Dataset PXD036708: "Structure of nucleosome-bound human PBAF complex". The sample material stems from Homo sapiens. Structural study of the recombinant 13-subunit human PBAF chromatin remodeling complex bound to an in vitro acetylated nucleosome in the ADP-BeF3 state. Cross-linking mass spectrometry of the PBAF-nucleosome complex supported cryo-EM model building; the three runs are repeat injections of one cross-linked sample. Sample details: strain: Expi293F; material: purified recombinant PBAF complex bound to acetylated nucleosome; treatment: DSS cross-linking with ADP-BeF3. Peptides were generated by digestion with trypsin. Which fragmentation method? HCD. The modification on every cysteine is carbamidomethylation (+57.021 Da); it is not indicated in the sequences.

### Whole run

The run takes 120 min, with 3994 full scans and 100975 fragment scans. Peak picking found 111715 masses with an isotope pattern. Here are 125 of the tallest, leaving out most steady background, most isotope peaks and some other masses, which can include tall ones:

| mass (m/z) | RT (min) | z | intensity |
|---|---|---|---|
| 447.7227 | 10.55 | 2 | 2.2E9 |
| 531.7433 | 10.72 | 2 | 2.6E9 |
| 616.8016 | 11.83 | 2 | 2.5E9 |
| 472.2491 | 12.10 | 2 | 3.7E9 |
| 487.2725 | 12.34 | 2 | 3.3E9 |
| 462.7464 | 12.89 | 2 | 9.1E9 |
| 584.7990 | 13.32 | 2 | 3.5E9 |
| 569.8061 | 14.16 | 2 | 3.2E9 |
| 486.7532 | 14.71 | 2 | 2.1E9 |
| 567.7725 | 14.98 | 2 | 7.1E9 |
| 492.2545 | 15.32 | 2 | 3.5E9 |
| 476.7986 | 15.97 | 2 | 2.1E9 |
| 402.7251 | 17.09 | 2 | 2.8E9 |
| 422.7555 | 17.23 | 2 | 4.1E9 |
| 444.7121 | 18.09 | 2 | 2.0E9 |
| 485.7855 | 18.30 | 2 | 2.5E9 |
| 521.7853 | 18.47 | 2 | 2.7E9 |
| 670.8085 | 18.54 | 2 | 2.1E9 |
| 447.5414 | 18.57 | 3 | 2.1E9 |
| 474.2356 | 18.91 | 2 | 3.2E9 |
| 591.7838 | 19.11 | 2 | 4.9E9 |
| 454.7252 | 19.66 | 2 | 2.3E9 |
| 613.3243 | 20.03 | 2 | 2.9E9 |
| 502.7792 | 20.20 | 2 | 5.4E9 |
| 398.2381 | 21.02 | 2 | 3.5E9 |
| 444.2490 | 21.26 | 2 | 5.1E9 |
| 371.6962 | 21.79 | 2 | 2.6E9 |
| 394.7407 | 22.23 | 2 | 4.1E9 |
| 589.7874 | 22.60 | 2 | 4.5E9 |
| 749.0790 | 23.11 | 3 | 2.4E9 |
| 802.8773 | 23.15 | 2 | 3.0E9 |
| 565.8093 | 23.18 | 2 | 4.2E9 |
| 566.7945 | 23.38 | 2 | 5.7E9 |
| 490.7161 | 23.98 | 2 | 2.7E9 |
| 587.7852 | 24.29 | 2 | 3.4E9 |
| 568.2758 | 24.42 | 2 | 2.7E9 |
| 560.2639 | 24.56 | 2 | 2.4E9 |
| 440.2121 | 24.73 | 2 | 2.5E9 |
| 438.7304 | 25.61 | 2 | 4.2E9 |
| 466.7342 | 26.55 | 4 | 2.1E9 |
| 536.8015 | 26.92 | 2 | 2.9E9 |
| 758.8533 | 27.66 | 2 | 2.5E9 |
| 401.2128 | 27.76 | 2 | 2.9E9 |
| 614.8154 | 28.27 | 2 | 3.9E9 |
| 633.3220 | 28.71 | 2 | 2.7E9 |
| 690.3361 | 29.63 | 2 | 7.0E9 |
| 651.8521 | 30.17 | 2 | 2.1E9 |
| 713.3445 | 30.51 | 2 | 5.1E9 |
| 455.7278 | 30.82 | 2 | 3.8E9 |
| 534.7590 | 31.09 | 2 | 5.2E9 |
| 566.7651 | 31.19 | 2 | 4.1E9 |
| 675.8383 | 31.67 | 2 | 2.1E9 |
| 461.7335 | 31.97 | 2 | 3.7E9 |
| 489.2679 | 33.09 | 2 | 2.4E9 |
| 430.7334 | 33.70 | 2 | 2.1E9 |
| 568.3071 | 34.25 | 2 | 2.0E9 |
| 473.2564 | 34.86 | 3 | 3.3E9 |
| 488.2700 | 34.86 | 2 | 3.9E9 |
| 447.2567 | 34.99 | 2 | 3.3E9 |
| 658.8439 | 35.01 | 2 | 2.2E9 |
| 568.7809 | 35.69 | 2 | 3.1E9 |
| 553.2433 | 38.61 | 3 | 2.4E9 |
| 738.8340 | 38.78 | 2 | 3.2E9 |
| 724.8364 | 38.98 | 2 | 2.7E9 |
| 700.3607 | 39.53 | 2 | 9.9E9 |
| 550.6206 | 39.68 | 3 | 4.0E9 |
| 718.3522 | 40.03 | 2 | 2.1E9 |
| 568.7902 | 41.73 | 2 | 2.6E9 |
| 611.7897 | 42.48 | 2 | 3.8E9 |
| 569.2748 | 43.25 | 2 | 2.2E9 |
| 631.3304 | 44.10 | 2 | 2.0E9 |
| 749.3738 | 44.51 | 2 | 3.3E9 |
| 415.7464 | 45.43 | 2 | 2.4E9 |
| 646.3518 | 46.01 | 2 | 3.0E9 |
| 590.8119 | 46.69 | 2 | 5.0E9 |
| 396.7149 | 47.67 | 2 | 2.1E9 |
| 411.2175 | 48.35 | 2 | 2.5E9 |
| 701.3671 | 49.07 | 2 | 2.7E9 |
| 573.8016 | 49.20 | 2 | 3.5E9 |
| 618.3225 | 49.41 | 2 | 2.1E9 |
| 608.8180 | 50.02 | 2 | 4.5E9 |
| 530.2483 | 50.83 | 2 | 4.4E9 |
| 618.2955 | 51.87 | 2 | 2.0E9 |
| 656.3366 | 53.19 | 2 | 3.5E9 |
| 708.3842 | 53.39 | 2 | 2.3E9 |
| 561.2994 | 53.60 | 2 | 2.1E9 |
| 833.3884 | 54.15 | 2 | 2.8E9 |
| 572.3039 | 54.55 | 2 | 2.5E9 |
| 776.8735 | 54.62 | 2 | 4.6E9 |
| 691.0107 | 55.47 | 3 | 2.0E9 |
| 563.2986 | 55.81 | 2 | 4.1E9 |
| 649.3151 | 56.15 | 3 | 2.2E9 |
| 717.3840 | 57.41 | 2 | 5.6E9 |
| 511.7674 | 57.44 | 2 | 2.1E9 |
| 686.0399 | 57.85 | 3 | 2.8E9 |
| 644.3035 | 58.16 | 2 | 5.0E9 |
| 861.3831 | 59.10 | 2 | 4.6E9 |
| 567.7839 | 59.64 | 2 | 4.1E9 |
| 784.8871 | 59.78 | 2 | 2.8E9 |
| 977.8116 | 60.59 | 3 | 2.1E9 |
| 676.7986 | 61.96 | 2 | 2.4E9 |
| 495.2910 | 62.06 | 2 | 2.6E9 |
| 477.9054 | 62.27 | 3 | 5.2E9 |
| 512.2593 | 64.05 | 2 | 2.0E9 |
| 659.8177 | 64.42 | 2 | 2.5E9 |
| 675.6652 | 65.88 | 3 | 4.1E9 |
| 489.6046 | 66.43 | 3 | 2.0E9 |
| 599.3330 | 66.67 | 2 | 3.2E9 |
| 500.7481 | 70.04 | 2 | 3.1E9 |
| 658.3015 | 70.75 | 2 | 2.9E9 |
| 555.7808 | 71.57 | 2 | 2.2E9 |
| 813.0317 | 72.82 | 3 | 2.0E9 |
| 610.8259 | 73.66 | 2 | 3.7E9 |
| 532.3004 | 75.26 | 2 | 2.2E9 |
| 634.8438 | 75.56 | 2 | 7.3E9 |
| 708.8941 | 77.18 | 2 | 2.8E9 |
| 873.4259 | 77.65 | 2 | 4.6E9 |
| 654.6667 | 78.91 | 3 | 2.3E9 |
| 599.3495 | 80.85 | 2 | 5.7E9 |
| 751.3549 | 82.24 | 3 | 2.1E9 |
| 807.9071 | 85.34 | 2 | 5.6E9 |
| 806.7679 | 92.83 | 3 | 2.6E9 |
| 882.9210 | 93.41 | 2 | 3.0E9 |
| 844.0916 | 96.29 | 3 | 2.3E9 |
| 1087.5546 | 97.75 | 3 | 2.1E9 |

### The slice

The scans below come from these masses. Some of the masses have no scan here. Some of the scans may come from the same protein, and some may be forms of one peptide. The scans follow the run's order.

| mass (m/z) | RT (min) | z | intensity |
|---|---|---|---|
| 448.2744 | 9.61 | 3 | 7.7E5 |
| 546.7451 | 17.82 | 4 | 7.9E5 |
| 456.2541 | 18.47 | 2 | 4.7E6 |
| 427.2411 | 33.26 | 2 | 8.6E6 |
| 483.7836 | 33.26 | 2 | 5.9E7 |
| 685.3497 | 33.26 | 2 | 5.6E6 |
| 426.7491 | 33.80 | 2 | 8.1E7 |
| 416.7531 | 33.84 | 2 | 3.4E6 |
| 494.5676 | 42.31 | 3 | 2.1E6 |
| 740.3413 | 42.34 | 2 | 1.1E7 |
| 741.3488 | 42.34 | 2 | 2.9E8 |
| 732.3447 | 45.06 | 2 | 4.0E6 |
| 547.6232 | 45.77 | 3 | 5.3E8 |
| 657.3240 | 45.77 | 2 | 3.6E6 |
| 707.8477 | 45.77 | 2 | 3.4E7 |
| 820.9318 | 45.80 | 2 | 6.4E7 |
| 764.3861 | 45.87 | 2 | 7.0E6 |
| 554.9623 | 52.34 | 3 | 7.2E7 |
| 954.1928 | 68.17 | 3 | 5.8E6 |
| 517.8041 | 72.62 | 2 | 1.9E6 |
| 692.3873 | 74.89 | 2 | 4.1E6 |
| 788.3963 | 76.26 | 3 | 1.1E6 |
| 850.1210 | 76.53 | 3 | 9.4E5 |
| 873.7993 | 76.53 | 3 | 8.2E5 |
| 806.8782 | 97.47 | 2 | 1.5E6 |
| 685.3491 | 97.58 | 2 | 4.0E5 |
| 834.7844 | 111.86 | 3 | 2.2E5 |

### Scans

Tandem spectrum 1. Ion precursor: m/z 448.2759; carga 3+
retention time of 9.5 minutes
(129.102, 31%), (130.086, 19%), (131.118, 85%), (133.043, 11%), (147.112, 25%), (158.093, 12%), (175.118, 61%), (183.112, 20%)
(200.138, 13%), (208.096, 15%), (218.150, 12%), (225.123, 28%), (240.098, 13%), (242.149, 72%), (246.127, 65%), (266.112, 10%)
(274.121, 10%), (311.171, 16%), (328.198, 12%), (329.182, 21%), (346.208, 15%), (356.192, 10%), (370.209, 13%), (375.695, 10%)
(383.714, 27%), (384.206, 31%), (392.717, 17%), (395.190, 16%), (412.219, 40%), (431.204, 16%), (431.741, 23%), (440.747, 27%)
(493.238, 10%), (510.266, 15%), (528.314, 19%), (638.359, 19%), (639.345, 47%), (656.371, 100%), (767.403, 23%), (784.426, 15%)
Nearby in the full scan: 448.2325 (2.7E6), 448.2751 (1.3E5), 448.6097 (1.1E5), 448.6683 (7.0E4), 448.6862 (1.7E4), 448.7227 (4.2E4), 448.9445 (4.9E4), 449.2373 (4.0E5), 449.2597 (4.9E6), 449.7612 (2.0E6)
Annotated peaks: no assignments
Call: none found

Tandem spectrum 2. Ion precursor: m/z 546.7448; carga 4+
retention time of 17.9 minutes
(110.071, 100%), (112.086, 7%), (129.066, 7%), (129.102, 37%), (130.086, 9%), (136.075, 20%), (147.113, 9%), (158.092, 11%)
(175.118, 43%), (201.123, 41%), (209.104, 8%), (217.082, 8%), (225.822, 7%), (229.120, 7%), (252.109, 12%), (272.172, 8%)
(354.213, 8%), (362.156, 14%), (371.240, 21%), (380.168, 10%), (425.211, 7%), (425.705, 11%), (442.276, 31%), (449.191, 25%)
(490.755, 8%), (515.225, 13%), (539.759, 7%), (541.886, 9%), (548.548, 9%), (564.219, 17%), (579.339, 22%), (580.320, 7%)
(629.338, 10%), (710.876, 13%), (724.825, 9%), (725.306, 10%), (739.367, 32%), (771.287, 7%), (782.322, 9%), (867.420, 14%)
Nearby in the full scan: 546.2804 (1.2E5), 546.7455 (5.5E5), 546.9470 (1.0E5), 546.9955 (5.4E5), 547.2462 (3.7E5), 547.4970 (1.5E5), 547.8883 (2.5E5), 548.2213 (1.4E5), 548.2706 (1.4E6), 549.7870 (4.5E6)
Annotated peaks: 110.071 (immonium H), 112.086 (immonium R-NH3), 136.075 (immonium Y), 158.092 (y1-NH3+), 175.118 (y1+), 201.123 (int IN(deam)-CO), 229.120 (int IN(deam)), 252.109 (b2+), 362.156 (b3-H2O+), 380.168 (b3+), 449.191 (y3+), 564.219 (y4+), 724.825 (y11++)
Call: HNQLQDGHEREYIN(deam)CNR - 80%; alternatively HNQLQDGHEREYINCN(deam)R - 10%
Source protein: SWI/SNF-related matrix-associated actin-dependent regulator of chromatin subfamily D member 2 (SMARCD2, Q92925)

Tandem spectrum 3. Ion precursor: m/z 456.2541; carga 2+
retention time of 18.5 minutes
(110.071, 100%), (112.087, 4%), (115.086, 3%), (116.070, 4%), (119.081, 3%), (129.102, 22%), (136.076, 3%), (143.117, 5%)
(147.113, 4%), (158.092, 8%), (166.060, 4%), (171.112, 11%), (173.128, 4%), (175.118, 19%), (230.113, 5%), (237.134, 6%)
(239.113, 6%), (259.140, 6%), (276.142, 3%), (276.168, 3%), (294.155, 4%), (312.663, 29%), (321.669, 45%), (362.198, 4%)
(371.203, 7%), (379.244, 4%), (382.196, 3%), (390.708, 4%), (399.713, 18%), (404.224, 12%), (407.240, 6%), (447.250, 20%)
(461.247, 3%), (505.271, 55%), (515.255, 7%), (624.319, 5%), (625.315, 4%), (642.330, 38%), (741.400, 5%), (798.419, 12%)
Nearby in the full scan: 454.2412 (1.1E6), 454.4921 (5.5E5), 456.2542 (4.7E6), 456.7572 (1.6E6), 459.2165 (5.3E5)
Annotated peaks: 110.071 (immonium H), 112.087 (immonium R-NH3), 143.117 (a2+), 158.092 (y1-NH3+), 171.112 (b2+), 175.118 (y1+), 230.113 (int TQ), 237.134 (int VH), 239.113 (int HT), 259.140 (y2-NH3+), 276.168 (y2+), 294.155 (int GVH), 312.663 (y5-H2O++), 321.669 (y5++), 362.198 (y6-H2O++), 371.203 (y6++), 379.244 (a4+), 390.708 (y7-H2O++), 399.713 (y7++), 404.224 (y3+), 407.240 (b4+), 447.250 (p-H2O++), 505.271 (y4+), 624.319 (y5-H2O+), 642.330 (y5+), 741.400 (y6+), 798.419 (y7+)
Call: LGVHTQTR - 99%
Source protein: SWI/SNF-related matrix-associated actin-dependent regulator of chromatin subfamily D member 2 (SMARCD2, Q92925)

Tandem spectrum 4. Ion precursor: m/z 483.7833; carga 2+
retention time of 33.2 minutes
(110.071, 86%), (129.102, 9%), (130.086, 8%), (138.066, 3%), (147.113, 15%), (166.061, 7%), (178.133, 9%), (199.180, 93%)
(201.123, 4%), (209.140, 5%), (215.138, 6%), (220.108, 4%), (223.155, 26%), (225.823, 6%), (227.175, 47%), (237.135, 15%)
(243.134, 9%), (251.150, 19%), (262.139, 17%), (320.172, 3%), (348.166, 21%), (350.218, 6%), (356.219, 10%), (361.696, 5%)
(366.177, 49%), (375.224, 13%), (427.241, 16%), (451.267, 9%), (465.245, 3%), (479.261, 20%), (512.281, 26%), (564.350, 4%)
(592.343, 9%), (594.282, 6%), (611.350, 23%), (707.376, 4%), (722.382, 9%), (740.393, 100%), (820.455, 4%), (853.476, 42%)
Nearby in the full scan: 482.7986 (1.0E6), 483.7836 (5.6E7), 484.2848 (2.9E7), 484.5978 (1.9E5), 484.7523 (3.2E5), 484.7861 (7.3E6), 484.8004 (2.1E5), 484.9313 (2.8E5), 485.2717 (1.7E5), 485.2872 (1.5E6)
Annotated peaks: 110.071 (immonium H), 129.102 (y1-H2O+), 130.086 (y1-NH3+), 147.113 (y1+), 199.180 (a2+), 209.140 (int VH-CO), 215.138 (int LE-CO), 223.155 (int HI-CO), 227.175 (b2+), 237.135 (int VH), 243.134 (int LE), 251.150 (int HI), 262.139 (y2+), 348.166 (int EVH-H2O), 350.218 (int VHI), 356.219 (b3+), 361.696 (y6-H2O++), 366.177 (int EVH), 375.224 (y3+), 427.241 (y7++), 465.245 (int VHID), 479.261 (int LEVH), 512.281 (y4+), 564.350 (a5+), 592.343 (b5+), 611.350 (y5+), 722.382 (y6-H2O+), 740.393 (y6+), 820.455 (b7+), 853.476 (y7+)
Call: ILEVHIDK - 99%
Source protein: DnaJ homolog subfamily A member 1 (DNAJA1, P31689)

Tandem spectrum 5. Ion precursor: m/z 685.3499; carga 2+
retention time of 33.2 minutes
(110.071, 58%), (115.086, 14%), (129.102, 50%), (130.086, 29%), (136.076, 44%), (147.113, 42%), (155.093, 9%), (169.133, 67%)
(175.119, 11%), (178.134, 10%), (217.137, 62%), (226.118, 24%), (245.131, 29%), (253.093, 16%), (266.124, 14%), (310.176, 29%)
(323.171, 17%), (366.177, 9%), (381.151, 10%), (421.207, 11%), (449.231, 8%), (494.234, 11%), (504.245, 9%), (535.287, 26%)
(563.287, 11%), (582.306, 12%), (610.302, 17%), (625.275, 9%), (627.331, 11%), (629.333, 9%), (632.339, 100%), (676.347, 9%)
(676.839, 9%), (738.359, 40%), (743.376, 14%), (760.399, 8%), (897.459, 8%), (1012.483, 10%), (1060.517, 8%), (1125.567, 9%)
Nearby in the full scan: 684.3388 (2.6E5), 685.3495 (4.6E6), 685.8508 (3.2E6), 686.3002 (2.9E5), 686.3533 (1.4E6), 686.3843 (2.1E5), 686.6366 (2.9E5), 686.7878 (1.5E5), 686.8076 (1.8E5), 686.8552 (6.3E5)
Annotated peaks: 110.071 (immonium H), 129.102 (y1-H2O+), 130.086 (y1-NH3+), 136.076 (immonium Y), 147.113 (y1+), 217.137 (a2+), 226.118 (int QP), 245.131 (b2+), 253.093 (int DH), 266.124 (int HQ), 310.176 (y2+), 323.171 (int QPP), 366.177 (int LDH), 381.151 (int DHQ), 421.207 (y3-NH3+), 449.231 (y7++), 494.234 (int LDHQ), 535.287 (y4+), 563.287 (y9++), 582.306 (a5+), 610.302 (b5+), 632.339 (y5+), 676.347 (p-H2O++), 676.839 (p-NH3++), 738.359 (b6+), 743.376 (y6-NH3+), 760.399 (y6+), 897.459 (y7+), 1012.483 (y8+), 1060.517 (b9+), 1125.567 (y9+)
Call: LMLDHQPPQYK - 99%
Source protein: SWI/SNF-related matrix-associated actin-dependent regulator of chromatin subfamily D member 2 (SMARCD2, Q92925)

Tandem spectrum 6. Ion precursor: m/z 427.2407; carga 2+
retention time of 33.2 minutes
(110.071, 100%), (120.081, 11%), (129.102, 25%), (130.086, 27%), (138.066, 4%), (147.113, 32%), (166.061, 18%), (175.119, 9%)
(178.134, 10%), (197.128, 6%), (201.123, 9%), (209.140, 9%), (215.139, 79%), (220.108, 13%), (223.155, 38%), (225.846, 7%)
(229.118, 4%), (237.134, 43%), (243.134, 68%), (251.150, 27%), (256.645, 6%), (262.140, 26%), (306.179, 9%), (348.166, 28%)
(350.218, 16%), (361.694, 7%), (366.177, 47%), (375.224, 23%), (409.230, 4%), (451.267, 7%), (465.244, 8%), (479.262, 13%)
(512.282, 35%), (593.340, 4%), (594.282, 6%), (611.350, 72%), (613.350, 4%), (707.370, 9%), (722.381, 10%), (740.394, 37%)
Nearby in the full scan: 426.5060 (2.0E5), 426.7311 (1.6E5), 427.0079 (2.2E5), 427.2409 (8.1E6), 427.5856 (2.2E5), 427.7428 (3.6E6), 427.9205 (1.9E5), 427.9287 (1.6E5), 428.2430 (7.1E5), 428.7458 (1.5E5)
Relative to scan 4, the neutral mass is about 113.09 Da lighter. The two peak together, so the shorter may have broken off the longer in the ion source. Recurring here: that scan's y1+, y2+, y3+, y4+, y5+ and y6+. Shifted by that mass: scan 4's b3+ to 243.134 (b2+ here), b5+ to 479.262 (b4+ here), b7+ to 707.370 (b6+ here).
Annotated peaks: 110.071 (immonium H), 129.102 (y1-H2O+), 130.086 (y1-NH3+), 147.113 (y1+), 201.123 (int EV-CO), 209.140 (int VH-CO), 215.139 (a2+), 223.155 (int HI-CO), 229.118 (int EV), 237.134 (int VH), 243.134 (b2+), 251.150 (int HI), 256.645 (y4++), 262.140 (y2+), 306.179 (y5++), 348.166 (int EVH-H2O), 350.218 (int VHI), 361.694 (y6-H2O++), 366.177 (int EVH), 375.224 (y3+), 451.267 (a4+), 465.244 (int VHID), 479.262 (b4+), 512.282 (y4+), 593.340 (y5-H2O+), 611.350 (y5+), 707.370 (b6+), 722.381 (y6-H2O+), 740.394 (y6+)
Call: LEVHIDK - 99%
Source protein: DnaJ homolog subfamily A member 1 (DNAJA1, P31689)

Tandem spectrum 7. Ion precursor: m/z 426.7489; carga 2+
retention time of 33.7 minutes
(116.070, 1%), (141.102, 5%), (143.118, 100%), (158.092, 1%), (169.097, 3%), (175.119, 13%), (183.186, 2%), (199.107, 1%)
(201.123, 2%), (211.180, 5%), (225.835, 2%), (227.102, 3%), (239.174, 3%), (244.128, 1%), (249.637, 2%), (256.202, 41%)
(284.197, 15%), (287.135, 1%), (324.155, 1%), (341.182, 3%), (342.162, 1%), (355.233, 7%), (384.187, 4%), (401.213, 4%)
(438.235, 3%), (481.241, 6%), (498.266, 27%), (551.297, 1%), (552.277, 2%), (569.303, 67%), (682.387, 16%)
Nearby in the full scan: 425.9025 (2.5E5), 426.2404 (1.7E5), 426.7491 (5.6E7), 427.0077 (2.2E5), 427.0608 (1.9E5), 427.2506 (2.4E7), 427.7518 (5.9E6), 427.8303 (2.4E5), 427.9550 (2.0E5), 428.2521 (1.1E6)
Annotated peaks: 141.102 (int AP-CO), 143.118 (a2+), 158.092 (y1-NH3+), 169.097 (int AP), 175.119 (y1+), 199.107 (int PE-CO), 227.102 (int PE), 249.637 (y4++), 256.202 (a3+), 284.197 (b3+), 287.135 (y2-NH3+), 324.155 (int PPE), 355.233 (b4+), 384.187 (y3-NH3+), 401.213 (y3+), 481.241 (y4-NH3+), 498.266 (y4+), 551.297 (y5-H2O+), 552.277 (y5-NH3+), 569.303 (y5+), 682.387 (y6+)
Call: IGIAPPER - 99%
Source protein: POM121-like protein 12 (POM121L12, Q8N7R1)

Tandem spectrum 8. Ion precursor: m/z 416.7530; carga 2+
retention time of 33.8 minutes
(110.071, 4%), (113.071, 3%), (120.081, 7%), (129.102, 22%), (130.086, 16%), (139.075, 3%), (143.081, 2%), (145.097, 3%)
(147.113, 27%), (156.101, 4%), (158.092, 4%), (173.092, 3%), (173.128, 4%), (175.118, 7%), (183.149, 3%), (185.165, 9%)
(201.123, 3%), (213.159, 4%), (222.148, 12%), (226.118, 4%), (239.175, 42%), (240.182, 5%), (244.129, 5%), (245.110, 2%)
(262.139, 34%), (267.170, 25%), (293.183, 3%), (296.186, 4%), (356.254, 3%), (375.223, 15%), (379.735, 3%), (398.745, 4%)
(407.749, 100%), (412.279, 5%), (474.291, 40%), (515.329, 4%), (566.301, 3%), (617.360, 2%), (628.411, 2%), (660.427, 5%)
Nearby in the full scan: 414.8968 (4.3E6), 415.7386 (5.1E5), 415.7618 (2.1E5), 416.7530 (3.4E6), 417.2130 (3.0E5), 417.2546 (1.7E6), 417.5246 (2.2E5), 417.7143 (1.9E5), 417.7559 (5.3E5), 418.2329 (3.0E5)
Annotated peaks: 129.102 (y1-H2O+), 130.086 (y1-NH3+), 147.113 (y1+), 185.165 (int VL-CO), 213.159 (int VL), 244.129 (y2-H2O+), 245.110 (y2-NH3+), 262.139 (y2+), 375.223 (y3+), 407.749 (p-H2O++), 474.291 (y4+)
Call: KMVVLDK - 90%
Source protein: SWI/SNF-related matrix-associated actin-dependent regulator of chromatin subfamily A member 5 (SMARCA5, O60264) (or a close relative)

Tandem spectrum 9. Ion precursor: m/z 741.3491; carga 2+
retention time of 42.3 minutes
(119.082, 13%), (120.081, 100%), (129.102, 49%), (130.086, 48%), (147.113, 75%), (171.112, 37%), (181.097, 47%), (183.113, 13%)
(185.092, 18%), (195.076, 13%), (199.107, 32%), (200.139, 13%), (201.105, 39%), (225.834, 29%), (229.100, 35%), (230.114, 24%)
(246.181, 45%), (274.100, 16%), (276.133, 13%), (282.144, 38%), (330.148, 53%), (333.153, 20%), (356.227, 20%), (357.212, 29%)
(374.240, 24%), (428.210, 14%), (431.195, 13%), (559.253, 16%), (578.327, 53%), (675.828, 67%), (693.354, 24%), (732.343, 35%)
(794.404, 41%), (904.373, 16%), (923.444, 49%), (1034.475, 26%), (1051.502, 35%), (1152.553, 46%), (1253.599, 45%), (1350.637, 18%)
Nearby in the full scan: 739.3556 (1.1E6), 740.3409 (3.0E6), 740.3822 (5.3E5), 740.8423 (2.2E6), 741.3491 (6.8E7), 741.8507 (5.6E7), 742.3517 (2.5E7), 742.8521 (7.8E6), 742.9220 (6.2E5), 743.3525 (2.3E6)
Annotated peaks: 120.081 (immonium F), 129.102 (y1-H2O+), 130.086 (y1-NH3+), 147.113 (y1+), 171.112 (int PT-CO), 181.097 (int PT-H2O), 199.107 (int PT), 201.105 (a2+), 229.100 (b2+), 230.114 (int TQ), 246.181 (y2+), 276.133 (int FQ), 330.148 (b3+), 333.153 (int GFQ), 356.227 (y3-H2O+), 357.212 (y3-NH3+), 374.240 (y3+), 428.210 (int PTTQ), 431.195 (b4+), 559.253 (b5+), 578.327 (y5+), 675.828 (y12++), 693.354 (y6+), 732.343 (p-H2O++), 794.404 (y7+), 904.373 (b8+), 923.444 (y8+), 1034.475 (y9-NH3+), 1051.502 (y9+), 1152.553 (y10+), 1253.599 (y11+)
Call: MPTTQETDGFQVK - 99%
Source protein: SWI/SNF-related matrix-associated actin-dependent regulator of chromatin subfamily D member 2 (SMARCD2, Q92925)

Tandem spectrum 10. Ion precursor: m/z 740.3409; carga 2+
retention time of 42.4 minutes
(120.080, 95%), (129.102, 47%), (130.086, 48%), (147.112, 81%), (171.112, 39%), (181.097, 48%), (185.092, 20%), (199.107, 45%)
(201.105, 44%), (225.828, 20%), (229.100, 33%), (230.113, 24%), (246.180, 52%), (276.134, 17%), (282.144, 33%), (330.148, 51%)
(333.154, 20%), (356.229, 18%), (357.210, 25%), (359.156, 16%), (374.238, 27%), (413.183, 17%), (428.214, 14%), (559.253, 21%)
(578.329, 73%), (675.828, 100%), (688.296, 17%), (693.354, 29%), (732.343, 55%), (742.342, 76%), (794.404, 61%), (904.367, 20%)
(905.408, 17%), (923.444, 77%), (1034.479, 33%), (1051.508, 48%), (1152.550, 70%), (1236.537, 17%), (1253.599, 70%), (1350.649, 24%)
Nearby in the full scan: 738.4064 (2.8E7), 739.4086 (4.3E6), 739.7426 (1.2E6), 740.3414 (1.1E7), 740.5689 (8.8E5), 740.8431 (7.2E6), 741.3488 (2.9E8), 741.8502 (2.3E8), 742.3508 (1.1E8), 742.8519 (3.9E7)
Annotated peaks: 120.080 (immonium F), 129.102 (y1-H2O+), 130.086 (y1-NH3+), 147.112 (y1+), 181.097 (b2-CH4SO+), 185.092 (int T(-h2o)T), 230.113 (int TQ), 246.180 (y2+), 276.134 (int FQ), 282.144 (int PT(-h2o)T), 333.154 (int GFQ), 356.229 (y3-H2O+), 357.210 (y3-NH3+), 359.156 (int TQE), 374.238 (y3+), 578.329 (y5+), 693.354 (y6+), 794.404 (y7+), 923.444 (y8+), 1034.479 (y9-NH3+), 1051.508 (y9+), 1152.550 (y10+)
Call: M(ox)PT(-h2o)TQETDGFQVK - 30%
Source protein: SWI/SNF-related matrix-associated actin-dependent regulator of chromatin subfamily D member 2 (SMARCD2, Q92925), if the peptide is right

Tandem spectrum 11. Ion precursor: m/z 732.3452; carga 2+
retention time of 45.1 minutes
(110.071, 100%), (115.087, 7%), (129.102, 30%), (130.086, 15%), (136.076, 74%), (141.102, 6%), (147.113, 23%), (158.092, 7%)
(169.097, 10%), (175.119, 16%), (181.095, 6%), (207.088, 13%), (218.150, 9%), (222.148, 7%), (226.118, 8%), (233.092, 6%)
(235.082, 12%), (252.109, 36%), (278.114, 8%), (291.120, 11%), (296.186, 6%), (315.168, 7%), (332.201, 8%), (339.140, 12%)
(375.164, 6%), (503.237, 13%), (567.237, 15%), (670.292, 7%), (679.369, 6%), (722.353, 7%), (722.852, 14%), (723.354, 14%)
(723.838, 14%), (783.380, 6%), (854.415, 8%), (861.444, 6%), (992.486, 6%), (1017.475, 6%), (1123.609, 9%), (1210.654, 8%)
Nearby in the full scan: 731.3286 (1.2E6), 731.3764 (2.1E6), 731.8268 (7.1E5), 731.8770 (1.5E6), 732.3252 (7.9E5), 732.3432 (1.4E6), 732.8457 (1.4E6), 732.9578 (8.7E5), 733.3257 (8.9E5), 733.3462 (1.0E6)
Annotated peaks: 129.102 (y1-H2O+), 130.086 (y1-NH3+), 147.113 (y1+), 670.292 (b6+), 723.354 (p-H2O++), 723.838 (p-NH3++)
Call: MPT(-h2o)TQETDGFQVK - 10%; alternatively MPTT(-h2o)QETDGFQVK - 10%; alternatively MPTTQETD(-h2o)GFQVK - 5%; alternatively MPTTQE(-h2o)TDGFQVK - 5%
Source protein: SWI/SNF-related matrix-associated actin-dependent regulator of chromatin subfamily D member 2 (SMARCD2, Q92925), if the peptide is right

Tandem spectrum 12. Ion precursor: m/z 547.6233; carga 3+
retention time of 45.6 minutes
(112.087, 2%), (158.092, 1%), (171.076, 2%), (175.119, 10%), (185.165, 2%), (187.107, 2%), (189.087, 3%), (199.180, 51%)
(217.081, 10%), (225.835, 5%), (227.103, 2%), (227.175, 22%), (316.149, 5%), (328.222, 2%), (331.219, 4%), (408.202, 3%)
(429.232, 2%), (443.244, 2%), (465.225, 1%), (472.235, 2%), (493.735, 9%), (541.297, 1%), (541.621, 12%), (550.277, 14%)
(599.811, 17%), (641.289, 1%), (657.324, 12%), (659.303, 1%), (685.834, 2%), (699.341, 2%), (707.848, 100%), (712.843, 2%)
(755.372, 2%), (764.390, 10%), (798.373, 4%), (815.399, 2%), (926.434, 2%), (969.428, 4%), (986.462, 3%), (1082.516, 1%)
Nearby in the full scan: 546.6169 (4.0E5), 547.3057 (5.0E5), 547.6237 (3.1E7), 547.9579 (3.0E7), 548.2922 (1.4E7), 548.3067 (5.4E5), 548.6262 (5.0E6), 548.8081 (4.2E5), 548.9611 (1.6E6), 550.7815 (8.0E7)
Annotated peaks: 112.087 (immonium R-NH3), 158.092 (y1-NH3+), 175.119 (y1+), 189.087 (int TD-CO), 199.180 (a2+), 217.081 (int TD), 227.103 (int PE), 227.175 (b2+), 316.149 (int TDV), 328.222 (b3+), 331.219 (y2+), 408.202 (y6++), 429.232 (int ITDV), 443.244 (b4+), 465.225 (y7++), 472.235 (y12+++), 493.735 (y8++), 541.621 (p-H2O+++), 550.277 (y9++), 599.811 (y10++), 641.289 (int PEEER), 657.324 (y11++), 699.341 (y12-NH3++), 707.848 (y12++), 764.390 (y13++), 798.373 (y6-NH3+), 815.399 (y6+), 969.428 (y8-NH3+), 986.462 (y8+), 1082.516 (y9-NH3+)
Call: IITDVIGNPEEERR - 99%
Source protein: SWI/SNF-related matrix-associated actin-dependent regulator of chromatin subfamily D member 2 (SMARCD2, Q92925)

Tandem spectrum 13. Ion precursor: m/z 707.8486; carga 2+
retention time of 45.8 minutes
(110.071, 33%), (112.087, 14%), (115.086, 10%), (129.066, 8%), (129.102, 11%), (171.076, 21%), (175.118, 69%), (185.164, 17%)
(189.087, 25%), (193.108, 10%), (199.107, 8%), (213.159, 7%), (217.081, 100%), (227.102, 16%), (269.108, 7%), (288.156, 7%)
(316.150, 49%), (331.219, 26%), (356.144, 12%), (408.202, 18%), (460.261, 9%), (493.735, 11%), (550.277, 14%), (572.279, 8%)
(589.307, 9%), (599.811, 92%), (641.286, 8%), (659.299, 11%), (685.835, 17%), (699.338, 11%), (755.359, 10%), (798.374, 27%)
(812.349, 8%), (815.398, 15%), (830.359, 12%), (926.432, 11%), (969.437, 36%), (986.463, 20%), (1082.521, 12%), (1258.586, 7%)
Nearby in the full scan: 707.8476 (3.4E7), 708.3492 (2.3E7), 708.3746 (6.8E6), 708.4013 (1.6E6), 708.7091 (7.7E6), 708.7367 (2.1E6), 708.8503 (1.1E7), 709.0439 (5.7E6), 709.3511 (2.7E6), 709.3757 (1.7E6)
Against scan 12, the neutral mass is about 226.17 Da lighter. The two peak together, so the shorter may have broken off the longer in the ion source. Recurring here: scan 12's y1+, y2+, y6+, y6++, y8+, y8++, y9++ and y10++. Moved by the same mass: scan 12's b4+ to 217.081 (b2+ here).
Annotated peaks: 112.087 (immonium R-NH3), 175.118 (y1+), 185.164 (int VI-CO), 189.087 (a2+), 199.107 (int PE-CO), 213.159 (int VI), 217.081 (b2+), 227.102 (int PE), 288.156 (a3+), 316.150 (b3+), 331.219 (y2+), 356.144 (int PEE), 408.202 (y6++), 460.261 (y3+), 493.735 (y8++), 550.277 (y9++), 572.279 (y4-NH3+), 589.307 (y4+), 599.811 (y10++), 641.286 (int PEEER), 699.338 (p-NH3++), 798.374 (y6-NH3+), 815.398 (y6+), 969.437 (y8-NH3+), 986.463 (y8+), 1082.521 (y9-NH3+)
Call: TDVIGNPEEERR - 99%
Source protein: SWI/SNF-related matrix-associated actin-dependent regulator of chromatin subfamily D member 2 (SMARCD2, Q92925)

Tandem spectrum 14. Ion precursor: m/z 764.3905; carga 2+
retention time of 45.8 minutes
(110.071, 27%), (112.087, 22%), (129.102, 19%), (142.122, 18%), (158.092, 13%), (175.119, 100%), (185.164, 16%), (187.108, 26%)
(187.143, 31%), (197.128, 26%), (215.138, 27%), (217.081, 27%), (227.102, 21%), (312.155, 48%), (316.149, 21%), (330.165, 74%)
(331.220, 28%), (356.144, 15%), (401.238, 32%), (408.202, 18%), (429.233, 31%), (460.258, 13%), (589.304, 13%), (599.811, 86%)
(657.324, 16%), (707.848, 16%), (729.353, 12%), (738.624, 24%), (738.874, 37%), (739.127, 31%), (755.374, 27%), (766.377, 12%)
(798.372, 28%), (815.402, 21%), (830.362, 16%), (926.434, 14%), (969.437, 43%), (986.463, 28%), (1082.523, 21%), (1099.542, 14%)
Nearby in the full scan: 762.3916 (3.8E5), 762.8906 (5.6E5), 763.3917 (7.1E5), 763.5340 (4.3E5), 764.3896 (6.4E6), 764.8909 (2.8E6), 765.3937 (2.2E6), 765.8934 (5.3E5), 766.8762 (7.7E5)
Against scan 12, this peptide measures about 113.08 Da lighter. The peaks in common include scan 12's y1+, y2+, y6+, y6++, y8+, y10++, y11++ and y12++. Moved by the same mass: that scan's b3+ to 215.138 (b2+ here), b4+ to 330.165 (b3+ here).
Annotated peaks: 112.087 (immonium R-NH3), 158.092 (y1-NH3+), 175.119 (y1+), 187.143 (a2+), 197.128 (b2-H2O+), 215.138 (b2+), 217.081 (int TD), 227.102 (int PE), 312.155 (b3-H2O+), 316.149 (int TDV), 330.165 (b3+), 331.220 (y2+), 356.144 (int PEE), 401.238 (a4+), 408.202 (y6++), 429.233 (b4+), 460.258 (y3+), 589.304 (y4+), 599.811 (y10++), 657.324 (y11++), 707.848 (y12++), 798.372 (y6-NH3+), 815.402 (y6+), 969.437 (y8-NH3+), 986.463 (y8+), 1082.523 (y9-NH3+), 1099.542 (y9+)
Call: ITDVIGNPEEERR - 99%
Source protein: SWI/SNF-related matrix-associated actin-dependent regulator of chromatin subfamily D member 2 (SMARCD2, Q92925)

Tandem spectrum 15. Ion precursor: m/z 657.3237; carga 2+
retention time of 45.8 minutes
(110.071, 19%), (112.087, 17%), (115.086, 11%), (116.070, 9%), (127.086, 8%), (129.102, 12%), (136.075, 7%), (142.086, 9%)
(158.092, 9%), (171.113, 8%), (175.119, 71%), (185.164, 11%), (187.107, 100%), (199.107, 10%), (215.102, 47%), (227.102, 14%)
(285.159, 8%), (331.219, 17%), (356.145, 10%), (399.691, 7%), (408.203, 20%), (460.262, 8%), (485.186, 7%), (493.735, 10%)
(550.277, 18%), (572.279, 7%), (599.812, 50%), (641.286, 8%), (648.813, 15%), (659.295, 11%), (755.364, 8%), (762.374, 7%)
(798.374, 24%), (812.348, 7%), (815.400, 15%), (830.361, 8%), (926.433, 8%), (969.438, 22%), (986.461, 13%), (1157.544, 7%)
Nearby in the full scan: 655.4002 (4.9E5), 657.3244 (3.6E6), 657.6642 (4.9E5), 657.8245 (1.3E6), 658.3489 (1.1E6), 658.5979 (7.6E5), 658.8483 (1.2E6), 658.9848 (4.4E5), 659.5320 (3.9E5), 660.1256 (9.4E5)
Compared with scan 13, the neutral mass is about 101.05 Da lighter. The two peak together, so the shorter may have broken off the longer in the ion source. Recurring here: that scan's y2+, y3+, y6+, y6++, y8+, y8++, y9++ and y10++. Shifted by that mass: that scan's b3+ to 215.102 (b2+ here).
Annotated peaks: 112.087 (immonium R-NH3), 158.092 (y1-NH3+), 171.113 (int IG), 175.119 (y1+), 187.107 (a2+), 199.107 (int PE-CO), 215.102 (b2+), 227.102 (int PE), 331.219 (y2+), 356.145 (int PEE), 399.691 (y6-NH3++), 408.203 (y6++), 460.262 (y3+), 485.186 (int PEEE), 493.735 (y8++), 550.277 (y9++), 572.279 (y4-NH3+), 599.812 (y10++), 641.286 (int PEEER), 648.813 (p-NH3++), 798.374 (y6-NH3+), 815.400 (y6+), 969.438 (y8-NH3+), 986.461 (y8+)
Call: DVIGNPEEERR - 99%
Source protein: SWI/SNF-related matrix-associated actin-dependent regulator of chromatin subfamily D member 2 (SMARCD2, Q92925)

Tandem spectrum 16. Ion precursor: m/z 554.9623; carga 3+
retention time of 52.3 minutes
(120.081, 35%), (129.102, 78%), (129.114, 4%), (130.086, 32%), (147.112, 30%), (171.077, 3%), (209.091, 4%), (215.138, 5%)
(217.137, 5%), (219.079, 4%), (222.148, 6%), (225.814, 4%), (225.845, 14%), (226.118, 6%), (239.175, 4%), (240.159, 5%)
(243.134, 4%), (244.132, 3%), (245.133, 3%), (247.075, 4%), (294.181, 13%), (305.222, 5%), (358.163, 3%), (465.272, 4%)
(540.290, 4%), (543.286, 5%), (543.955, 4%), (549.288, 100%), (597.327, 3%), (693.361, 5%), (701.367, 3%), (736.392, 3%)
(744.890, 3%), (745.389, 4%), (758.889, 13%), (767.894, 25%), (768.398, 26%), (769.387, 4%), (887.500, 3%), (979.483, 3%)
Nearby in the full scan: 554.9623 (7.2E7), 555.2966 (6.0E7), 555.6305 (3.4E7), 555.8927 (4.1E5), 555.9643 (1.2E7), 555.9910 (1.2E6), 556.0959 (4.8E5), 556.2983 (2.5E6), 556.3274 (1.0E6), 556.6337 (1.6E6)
Annotated peaks: no assignments
Call: no peptide assigned

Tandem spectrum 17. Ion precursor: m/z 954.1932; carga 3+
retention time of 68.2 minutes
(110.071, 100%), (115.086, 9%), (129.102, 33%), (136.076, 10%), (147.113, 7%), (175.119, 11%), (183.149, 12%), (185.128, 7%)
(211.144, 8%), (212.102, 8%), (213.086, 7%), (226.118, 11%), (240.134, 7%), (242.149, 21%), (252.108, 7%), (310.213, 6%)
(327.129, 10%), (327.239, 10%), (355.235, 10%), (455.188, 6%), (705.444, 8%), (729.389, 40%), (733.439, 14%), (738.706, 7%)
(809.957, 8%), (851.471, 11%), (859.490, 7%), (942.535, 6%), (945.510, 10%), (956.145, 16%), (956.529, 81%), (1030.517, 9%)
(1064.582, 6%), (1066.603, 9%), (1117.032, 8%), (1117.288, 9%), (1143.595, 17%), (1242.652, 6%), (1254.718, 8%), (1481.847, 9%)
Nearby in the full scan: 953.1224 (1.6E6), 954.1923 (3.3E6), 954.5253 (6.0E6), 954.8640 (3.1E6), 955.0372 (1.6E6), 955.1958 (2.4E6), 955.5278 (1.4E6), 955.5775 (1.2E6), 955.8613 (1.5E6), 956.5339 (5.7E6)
Annotated peaks: 110.071 (immonium H), 129.102 (y1-H2O+), 147.113 (y1+), 183.149 (int PI-CO), 185.128 (b2+), 211.144 (int PI), 212.102 (int PN), 213.086 (int PD), 242.149 (b3+), 252.108 (int NH), 310.213 (int PIV), 327.129 (int DPN), 327.239 (a4+), 355.235 (b4+), 455.188 (int PNDQ), 705.444 (a7+), 729.389 (y6+), 733.439 (b7+), 809.957 (b15++), 859.490 (b16++), 945.510 (b9+), 1030.517 (y9+), 1064.582 (y19++), 1066.603 (b20++), 1143.595 (y10+), 1254.718 (b12+), 1481.847 (b14+)
Call: LAGLLQHPDPIVINHVISVDPNDQKK - 90%
Source protein: SWI/SNF-related matrix-associated actin-dependent regulator of chromatin subfamily D member 2 (SMARCD2, Q92925)

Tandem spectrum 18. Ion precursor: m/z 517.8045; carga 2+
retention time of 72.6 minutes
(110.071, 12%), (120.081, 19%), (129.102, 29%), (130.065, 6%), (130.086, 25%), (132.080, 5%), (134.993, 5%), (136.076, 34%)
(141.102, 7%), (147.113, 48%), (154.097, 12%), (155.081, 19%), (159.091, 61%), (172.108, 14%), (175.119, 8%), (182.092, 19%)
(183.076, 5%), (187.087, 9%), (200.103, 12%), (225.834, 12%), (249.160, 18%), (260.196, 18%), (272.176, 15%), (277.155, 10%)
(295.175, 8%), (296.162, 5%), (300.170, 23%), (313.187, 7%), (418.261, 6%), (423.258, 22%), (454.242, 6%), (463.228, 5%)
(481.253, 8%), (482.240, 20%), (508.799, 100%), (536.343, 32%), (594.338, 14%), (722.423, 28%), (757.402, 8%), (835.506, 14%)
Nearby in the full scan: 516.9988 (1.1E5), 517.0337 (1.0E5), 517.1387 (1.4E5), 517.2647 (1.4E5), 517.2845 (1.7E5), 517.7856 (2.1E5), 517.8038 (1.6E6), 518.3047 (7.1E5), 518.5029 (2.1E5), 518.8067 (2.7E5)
Annotated peaks: 129.102 (y1-H2O+), 130.086 (y1-NH3+), 136.076 (immonium Y), 147.113 (y1+), 159.091 (immonium W), 172.108 (a2+), 182.092 (b2-H2O+), 183.076 (b2-NH3+), 200.103 (b2+), 249.160 (int LY-CO), 260.196 (y2+), 272.176 (int LW-CO), 277.155 (int LY), 295.175 (b3-H2O+), 296.162 (b3-NH3+), 300.170 (int LW), 313.187 (b3+), 418.261 (y6++), 423.258 (y3+), 481.253 (b4-H2O+), 482.240 (b4-NH3+), 508.799 (p-H2O++), 536.343 (y4+), 594.338 (b5-H2O+), 722.423 (y5+), 757.402 (b6-H2O+), 835.506 (y6+)
Call: QALWLYIK - 99%
Source protein: SWI/SNF-related matrix-associated actin-dependent regulator of chromatin subfamily D member 2 (SMARCD2, Q92925)

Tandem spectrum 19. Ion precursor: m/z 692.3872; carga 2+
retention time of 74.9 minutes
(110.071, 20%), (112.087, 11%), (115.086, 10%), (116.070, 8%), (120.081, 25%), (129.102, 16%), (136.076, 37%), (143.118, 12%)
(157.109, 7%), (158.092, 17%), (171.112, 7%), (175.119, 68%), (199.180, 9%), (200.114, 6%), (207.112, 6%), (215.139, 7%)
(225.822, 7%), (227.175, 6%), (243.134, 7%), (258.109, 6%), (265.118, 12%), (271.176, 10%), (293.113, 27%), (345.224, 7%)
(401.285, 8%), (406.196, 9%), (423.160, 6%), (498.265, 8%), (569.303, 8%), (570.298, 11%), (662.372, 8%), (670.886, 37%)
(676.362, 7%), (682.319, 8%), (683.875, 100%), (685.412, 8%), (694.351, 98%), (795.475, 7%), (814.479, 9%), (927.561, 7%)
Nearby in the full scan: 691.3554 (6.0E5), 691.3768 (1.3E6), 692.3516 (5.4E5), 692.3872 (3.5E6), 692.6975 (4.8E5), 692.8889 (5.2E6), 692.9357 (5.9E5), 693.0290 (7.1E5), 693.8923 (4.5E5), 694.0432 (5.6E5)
Annotated peaks: 112.087 (immonium R-NH3), 157.109 (y1-H2O+), 158.092 (y1-NH3+), 175.119 (y1+), 200.114 (b1+), 271.176 (y2-NH3+), 345.224 (y3+), 570.298 (b4+), 682.319 (b5-NH3+), 683.875 (p-NH3++), 814.479 (y7+), 927.561 (y8+)
Call: (carb)-RQELEQVLGIR - 85%
Source protein: SWI/SNF-related matrix-associated actin-dependent regulator of chromatin subfamily D member 2 (SMARCD2, Q92925)

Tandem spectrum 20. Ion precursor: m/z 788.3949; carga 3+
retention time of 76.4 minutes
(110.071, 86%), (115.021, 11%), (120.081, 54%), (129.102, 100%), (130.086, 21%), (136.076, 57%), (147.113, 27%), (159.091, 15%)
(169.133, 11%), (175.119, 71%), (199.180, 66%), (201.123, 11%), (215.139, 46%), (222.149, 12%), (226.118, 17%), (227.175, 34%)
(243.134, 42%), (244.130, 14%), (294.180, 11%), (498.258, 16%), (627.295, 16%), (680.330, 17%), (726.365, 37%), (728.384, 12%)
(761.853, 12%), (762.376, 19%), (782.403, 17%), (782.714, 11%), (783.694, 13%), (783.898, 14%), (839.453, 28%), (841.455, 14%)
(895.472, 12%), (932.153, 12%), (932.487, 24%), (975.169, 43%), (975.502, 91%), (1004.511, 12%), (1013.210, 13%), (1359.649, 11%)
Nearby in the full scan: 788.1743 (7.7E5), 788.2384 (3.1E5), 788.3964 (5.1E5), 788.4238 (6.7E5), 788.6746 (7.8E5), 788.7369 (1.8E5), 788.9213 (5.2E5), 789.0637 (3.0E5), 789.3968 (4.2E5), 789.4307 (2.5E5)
Annotated peaks: 110.071 (immonium H), 136.076 (immonium Y), 159.091 (immonium W), 175.119 (y1+), 215.139 (a2+), 243.134 (b2+), 244.130 (int DK), 498.258 (y3+), 627.295 (y4+), 680.330 (y11++), 726.365 (y5+), 728.384 (b6+), 761.853 (y12++), 782.403 (p-H2O+++), 782.714 (p-NH3+++), 839.453 (y6+), 841.455 (b7+), 1004.511 (b8+), 1359.649 (y11+)
Call: IELDKELYGPDNHLVEWHR - 99%
Source protein: SWI/SNF-related matrix-associated actin-dependent regulator of chromatin subfamily D member 2 (SMARCD2, Q92925)

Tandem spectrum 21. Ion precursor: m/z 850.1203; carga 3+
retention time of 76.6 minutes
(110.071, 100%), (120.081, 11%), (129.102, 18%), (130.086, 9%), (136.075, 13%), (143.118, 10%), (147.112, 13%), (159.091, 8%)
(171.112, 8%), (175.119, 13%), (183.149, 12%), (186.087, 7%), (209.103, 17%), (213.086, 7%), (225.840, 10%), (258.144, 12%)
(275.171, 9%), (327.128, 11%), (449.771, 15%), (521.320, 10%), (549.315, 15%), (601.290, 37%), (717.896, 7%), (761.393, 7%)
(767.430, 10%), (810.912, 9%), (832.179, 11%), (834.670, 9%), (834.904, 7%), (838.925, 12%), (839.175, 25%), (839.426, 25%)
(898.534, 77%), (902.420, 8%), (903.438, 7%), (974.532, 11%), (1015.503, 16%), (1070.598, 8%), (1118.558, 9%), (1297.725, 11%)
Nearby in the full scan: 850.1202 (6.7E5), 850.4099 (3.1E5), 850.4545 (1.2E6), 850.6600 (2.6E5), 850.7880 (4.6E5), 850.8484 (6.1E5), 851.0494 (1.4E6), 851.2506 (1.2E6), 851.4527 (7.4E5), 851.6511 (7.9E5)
Annotated peaks: 110.071 (immonium H), 129.102 (y1-H2O+), 130.086 (y1-NH3+), 143.118 (a2+), 147.112 (y1+), 171.112 (b2+), 213.086 (int PD), 258.144 (y2-NH3+), 275.171 (y2+), 327.128 (int DPN), 521.320 (a5+), 549.315 (b5+), 601.290 (y5+), 717.896 (b13++), 761.393 (b7+), 767.430 (b14++), 902.420 (y8+), 974.532 (b18++), 1015.503 (y9+), 1070.598 (b10+), 1297.725 (b12+)
Call: GLLQHPDPIVINHVISVDPNDQK - 99%
Source protein: SWI/SNF-related matrix-associated actin-dependent regulator of chromatin subfamily D member 2 (SMARCD2, Q92925)

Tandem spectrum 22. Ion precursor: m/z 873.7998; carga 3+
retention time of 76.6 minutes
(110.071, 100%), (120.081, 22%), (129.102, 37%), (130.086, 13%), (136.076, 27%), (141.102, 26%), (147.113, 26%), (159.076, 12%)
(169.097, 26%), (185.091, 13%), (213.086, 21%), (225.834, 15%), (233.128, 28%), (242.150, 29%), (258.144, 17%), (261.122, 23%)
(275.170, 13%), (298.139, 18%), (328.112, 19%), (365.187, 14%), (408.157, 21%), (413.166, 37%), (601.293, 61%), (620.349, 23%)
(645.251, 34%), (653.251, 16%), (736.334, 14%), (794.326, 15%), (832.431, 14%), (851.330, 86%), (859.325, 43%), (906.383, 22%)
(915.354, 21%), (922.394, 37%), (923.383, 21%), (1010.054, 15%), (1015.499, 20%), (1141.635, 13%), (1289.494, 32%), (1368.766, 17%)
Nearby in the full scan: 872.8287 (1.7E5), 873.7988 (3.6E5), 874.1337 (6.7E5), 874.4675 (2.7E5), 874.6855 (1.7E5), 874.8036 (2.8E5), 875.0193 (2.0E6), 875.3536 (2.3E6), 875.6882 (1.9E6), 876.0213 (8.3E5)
Relative to scan 21, the neutral mass is about 71.04 Da heavier. The two peak together, so the shorter may have broken off the longer in the ion source. The peaks in common include scan 21's y1+, y2+, y5+ and y9+. Moved by the same mass: scan 21's b2+ to 242.150 (b3+ here), b5+ to 620.349 (b6+ here), b7+ to 832.431 (b8+ here), b10+ to 1141.635 (b11+ here), b12+ to 1368.766 (b13+ here).
Annotated peaks: 110.071 (immonium H), 129.102 (y1-H2O+), 130.086 (y1-NH3+), 147.113 (y1+), 242.150 (b3+), 258.144 (y2-NH3+), 275.170 (y2+), 601.293 (y5+), 620.349 (b6+), 832.431 (b8+), 1010.054 (b19++), 1015.499 (y9+), 1141.635 (b11+), 1368.766 (b13+)
Call: AGLLQHPDPIVINHVISVDPNDQK - 90%
Source protein: SWI/SNF-related matrix-associated actin-dependent regulator of chromatin subfamily D member 2 (SMARCD2, Q92925)

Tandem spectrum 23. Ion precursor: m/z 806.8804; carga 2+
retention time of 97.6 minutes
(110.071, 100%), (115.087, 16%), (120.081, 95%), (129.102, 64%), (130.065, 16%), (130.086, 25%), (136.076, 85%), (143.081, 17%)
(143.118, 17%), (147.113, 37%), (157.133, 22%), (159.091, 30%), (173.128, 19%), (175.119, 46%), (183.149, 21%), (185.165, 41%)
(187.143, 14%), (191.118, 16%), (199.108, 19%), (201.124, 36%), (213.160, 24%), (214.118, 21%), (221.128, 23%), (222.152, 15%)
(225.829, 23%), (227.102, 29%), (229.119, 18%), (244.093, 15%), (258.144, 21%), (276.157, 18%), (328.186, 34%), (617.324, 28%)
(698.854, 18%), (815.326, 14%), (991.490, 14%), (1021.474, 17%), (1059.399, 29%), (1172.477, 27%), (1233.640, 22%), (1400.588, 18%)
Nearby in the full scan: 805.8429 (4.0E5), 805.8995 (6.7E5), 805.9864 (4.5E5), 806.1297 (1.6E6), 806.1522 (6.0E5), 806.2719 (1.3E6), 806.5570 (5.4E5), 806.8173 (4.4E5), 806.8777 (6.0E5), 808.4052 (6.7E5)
Annotated peaks: 136.076 (immonium Y), 159.091 (immonium W), 175.119 (y1+), 185.165 (a2+), 213.160 (b2+), 328.186 (b3+), 815.326 (y5+), 1059.399 (y7+), 1172.477 (y8+), 1400.588 (y10+)
Call: VLDILEDYCMWR - 99%
Source protein: SWI/SNF-related matrix-associated actin-dependent regulator of chromatin subfamily A member 5 (SMARCA5, O60264)

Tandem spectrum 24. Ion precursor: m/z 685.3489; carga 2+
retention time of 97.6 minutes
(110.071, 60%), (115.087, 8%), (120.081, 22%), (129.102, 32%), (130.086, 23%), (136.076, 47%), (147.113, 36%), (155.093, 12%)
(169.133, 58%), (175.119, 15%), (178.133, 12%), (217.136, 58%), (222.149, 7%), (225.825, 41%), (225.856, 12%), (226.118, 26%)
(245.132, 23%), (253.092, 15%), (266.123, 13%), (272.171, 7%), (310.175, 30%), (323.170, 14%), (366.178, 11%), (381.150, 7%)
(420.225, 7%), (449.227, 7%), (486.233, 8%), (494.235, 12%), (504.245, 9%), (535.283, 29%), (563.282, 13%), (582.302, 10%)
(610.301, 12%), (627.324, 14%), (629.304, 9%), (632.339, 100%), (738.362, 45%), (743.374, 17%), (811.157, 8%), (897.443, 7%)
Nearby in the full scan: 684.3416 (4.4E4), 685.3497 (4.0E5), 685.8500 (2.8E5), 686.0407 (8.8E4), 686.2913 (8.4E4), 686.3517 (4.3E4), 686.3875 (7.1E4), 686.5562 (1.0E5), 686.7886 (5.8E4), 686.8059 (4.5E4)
The same precursor as scan 5, but 64 min later. The peaks in common include that scan's b6+, y1+, y2+, y4+, y5+, y7+, y7++ and y9++.
Annotated peaks: 110.071 (immonium H), 129.102 (y1-H2O+), 130.086 (y1-NH3+), 136.076 (immonium Y), 147.113 (y1+), 217.136 (a2+), 226.118 (int QP), 245.132 (b2+), 253.092 (int DH), 266.123 (int HQ), 310.175 (y2+), 323.170 (int QPP), 366.178 (int LDH), 381.150 (int DHQ), 420.225 (y3-H2O+), 449.227 (y7++), 486.233 (int PPQY), 494.235 (int LDHQ), 535.283 (y4+), 563.282 (y9++), 582.302 (a5+), 610.301 (b5+), 632.339 (y5+), 738.362 (b6+), 743.374 (y6-NH3+), 897.443 (y7+)
Call: LMLDHQPPQYK - 99%
Source protein: SWI/SNF-related matrix-associated actin-dependent regulator of chromatin subfamily D member 2 (SMARCD2, Q92925)

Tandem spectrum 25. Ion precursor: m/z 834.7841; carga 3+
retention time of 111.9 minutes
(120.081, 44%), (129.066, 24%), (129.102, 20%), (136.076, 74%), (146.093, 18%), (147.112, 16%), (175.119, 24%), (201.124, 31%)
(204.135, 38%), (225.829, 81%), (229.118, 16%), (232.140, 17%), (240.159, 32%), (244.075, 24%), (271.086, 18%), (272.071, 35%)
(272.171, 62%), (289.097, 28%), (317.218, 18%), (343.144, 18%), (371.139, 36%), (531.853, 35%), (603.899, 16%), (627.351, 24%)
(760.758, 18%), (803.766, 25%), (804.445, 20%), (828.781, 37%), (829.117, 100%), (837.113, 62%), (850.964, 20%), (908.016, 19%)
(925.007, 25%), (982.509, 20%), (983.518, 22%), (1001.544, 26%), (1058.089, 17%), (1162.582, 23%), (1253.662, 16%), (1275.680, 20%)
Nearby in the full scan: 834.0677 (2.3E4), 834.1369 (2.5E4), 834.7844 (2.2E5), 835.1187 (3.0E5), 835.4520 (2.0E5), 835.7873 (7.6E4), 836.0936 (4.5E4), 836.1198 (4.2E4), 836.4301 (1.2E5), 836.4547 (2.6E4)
Annotated peaks: 175.119 (y1+), 232.140 (y2+), 271.086 (b2-H2O+), 272.071 (b2-NH3+), 289.097 (b2+), 371.139 (b3-NH3+), 804.445 (y7+), 828.781 (p-H2O+++), 829.117 (p-NH3+++), 850.964 (y15++), 1001.544 (y18++), 1058.089 (y19++), 1162.582 (y10+), 1275.680 (y11+)
Call: QCVLSTLAQLLLDKDCTVLVGR - 90%
Source protein: Midasin (MDN1, Q9NU22)

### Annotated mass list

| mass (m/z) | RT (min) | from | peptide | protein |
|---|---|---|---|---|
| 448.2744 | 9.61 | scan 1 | no label | - |
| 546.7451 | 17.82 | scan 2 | HNQLQDGHEREYIN(deam)CNR (site uncertain) | SMARCD2 |
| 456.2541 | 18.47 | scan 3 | LGVHTQTR | SMARCD2 |
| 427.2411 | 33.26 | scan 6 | LEVHIDK | DNAJA1 |
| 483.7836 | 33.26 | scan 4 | ILEVHIDK | DNAJA1 |
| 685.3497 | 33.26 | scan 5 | LMLDHQPPQYK | SMARCD2 |
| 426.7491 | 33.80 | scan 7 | IGIAPPER | POM121L12 |
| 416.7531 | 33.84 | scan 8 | KMVVLDK | SMARCA5 (or a close relative) |
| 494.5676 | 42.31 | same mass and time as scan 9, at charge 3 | MPTTQETDGFQVK | SMARCD2 |
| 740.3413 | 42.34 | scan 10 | M(ox)PT(-h2o)TQETDGFQVK (only a guess) | SMARCD2, if the peptide is right |
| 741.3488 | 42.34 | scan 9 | MPTTQETDGFQVK | SMARCD2 |
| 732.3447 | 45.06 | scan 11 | MPT(-h2o)TQETDGFQVK (only a guess) | SMARCD2, if the peptide is right |
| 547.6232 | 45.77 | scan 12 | IITDVIGNPEEERR | SMARCD2 |
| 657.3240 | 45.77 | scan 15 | DVIGNPEEERR | SMARCD2 |
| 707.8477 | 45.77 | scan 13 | TDVIGNPEEERR | SMARCD2 |
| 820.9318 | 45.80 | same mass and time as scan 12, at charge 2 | IITDVIGNPEEERR | SMARCD2 |
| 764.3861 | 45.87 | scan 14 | ITDVIGNPEEERR | SMARCD2 |
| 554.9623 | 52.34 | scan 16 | no label | - |
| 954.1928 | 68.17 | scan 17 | LAGLLQHPDPIVINHVISVDPNDQKK | SMARCD2 |
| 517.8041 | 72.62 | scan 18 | QALWLYIK | SMARCD2 |
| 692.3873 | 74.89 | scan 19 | (carb)-RQELEQVLGIR | SMARCD2 |
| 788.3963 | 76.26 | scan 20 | IELDKELYGPDNHLVEWHR | SMARCD2 |
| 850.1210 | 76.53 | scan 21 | GLLQHPDPIVINHVISVDPNDQK | SMARCD2 |
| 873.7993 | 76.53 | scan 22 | AGLLQHPDPIVINHVISVDPNDQK | SMARCD2 |
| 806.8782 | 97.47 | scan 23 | VLDILEDYCMWR | SMARCA5 |
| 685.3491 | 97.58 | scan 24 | LMLDHQPPQYK | SMARCD2 |
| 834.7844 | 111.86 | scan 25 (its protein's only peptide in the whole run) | QCVLSTLAQLLLDKDCTVLVGR | MDN1 (rests on one peptide) |

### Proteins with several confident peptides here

- Scans 2, 3, 5, 9, 12, 13, 14, 15, 17, 18, 19, 20, 21, 22 and 24: 14 peptides of SWI/SNF-related matrix-associated actin-dependent regulator of chromatin subfamily D member 2 (SMARCD2, Q92925). These scans cover residues 258-289, 302-312, 321-328, 333-357, 377-402, 481-494 and 519-529 of its 531 residues. Scans 10 and 11 may belong here too.
- Scans 4 and 6: 2 peptides of DnaJ homolog subfamily A member 1 (DNAJA1, P31689). These scans cover residues 207-214 of its 397 residues.
- Scans 8 and 23: 2 peptides of SWI/SNF-related matrix-associated actin-dependent regulator of chromatin subfamily A member 5 (SMARCA5, O60264). These scans cover residues 484-490 and 511-522 of its 1052 residues. 1 of the peptides could also come from a close relative.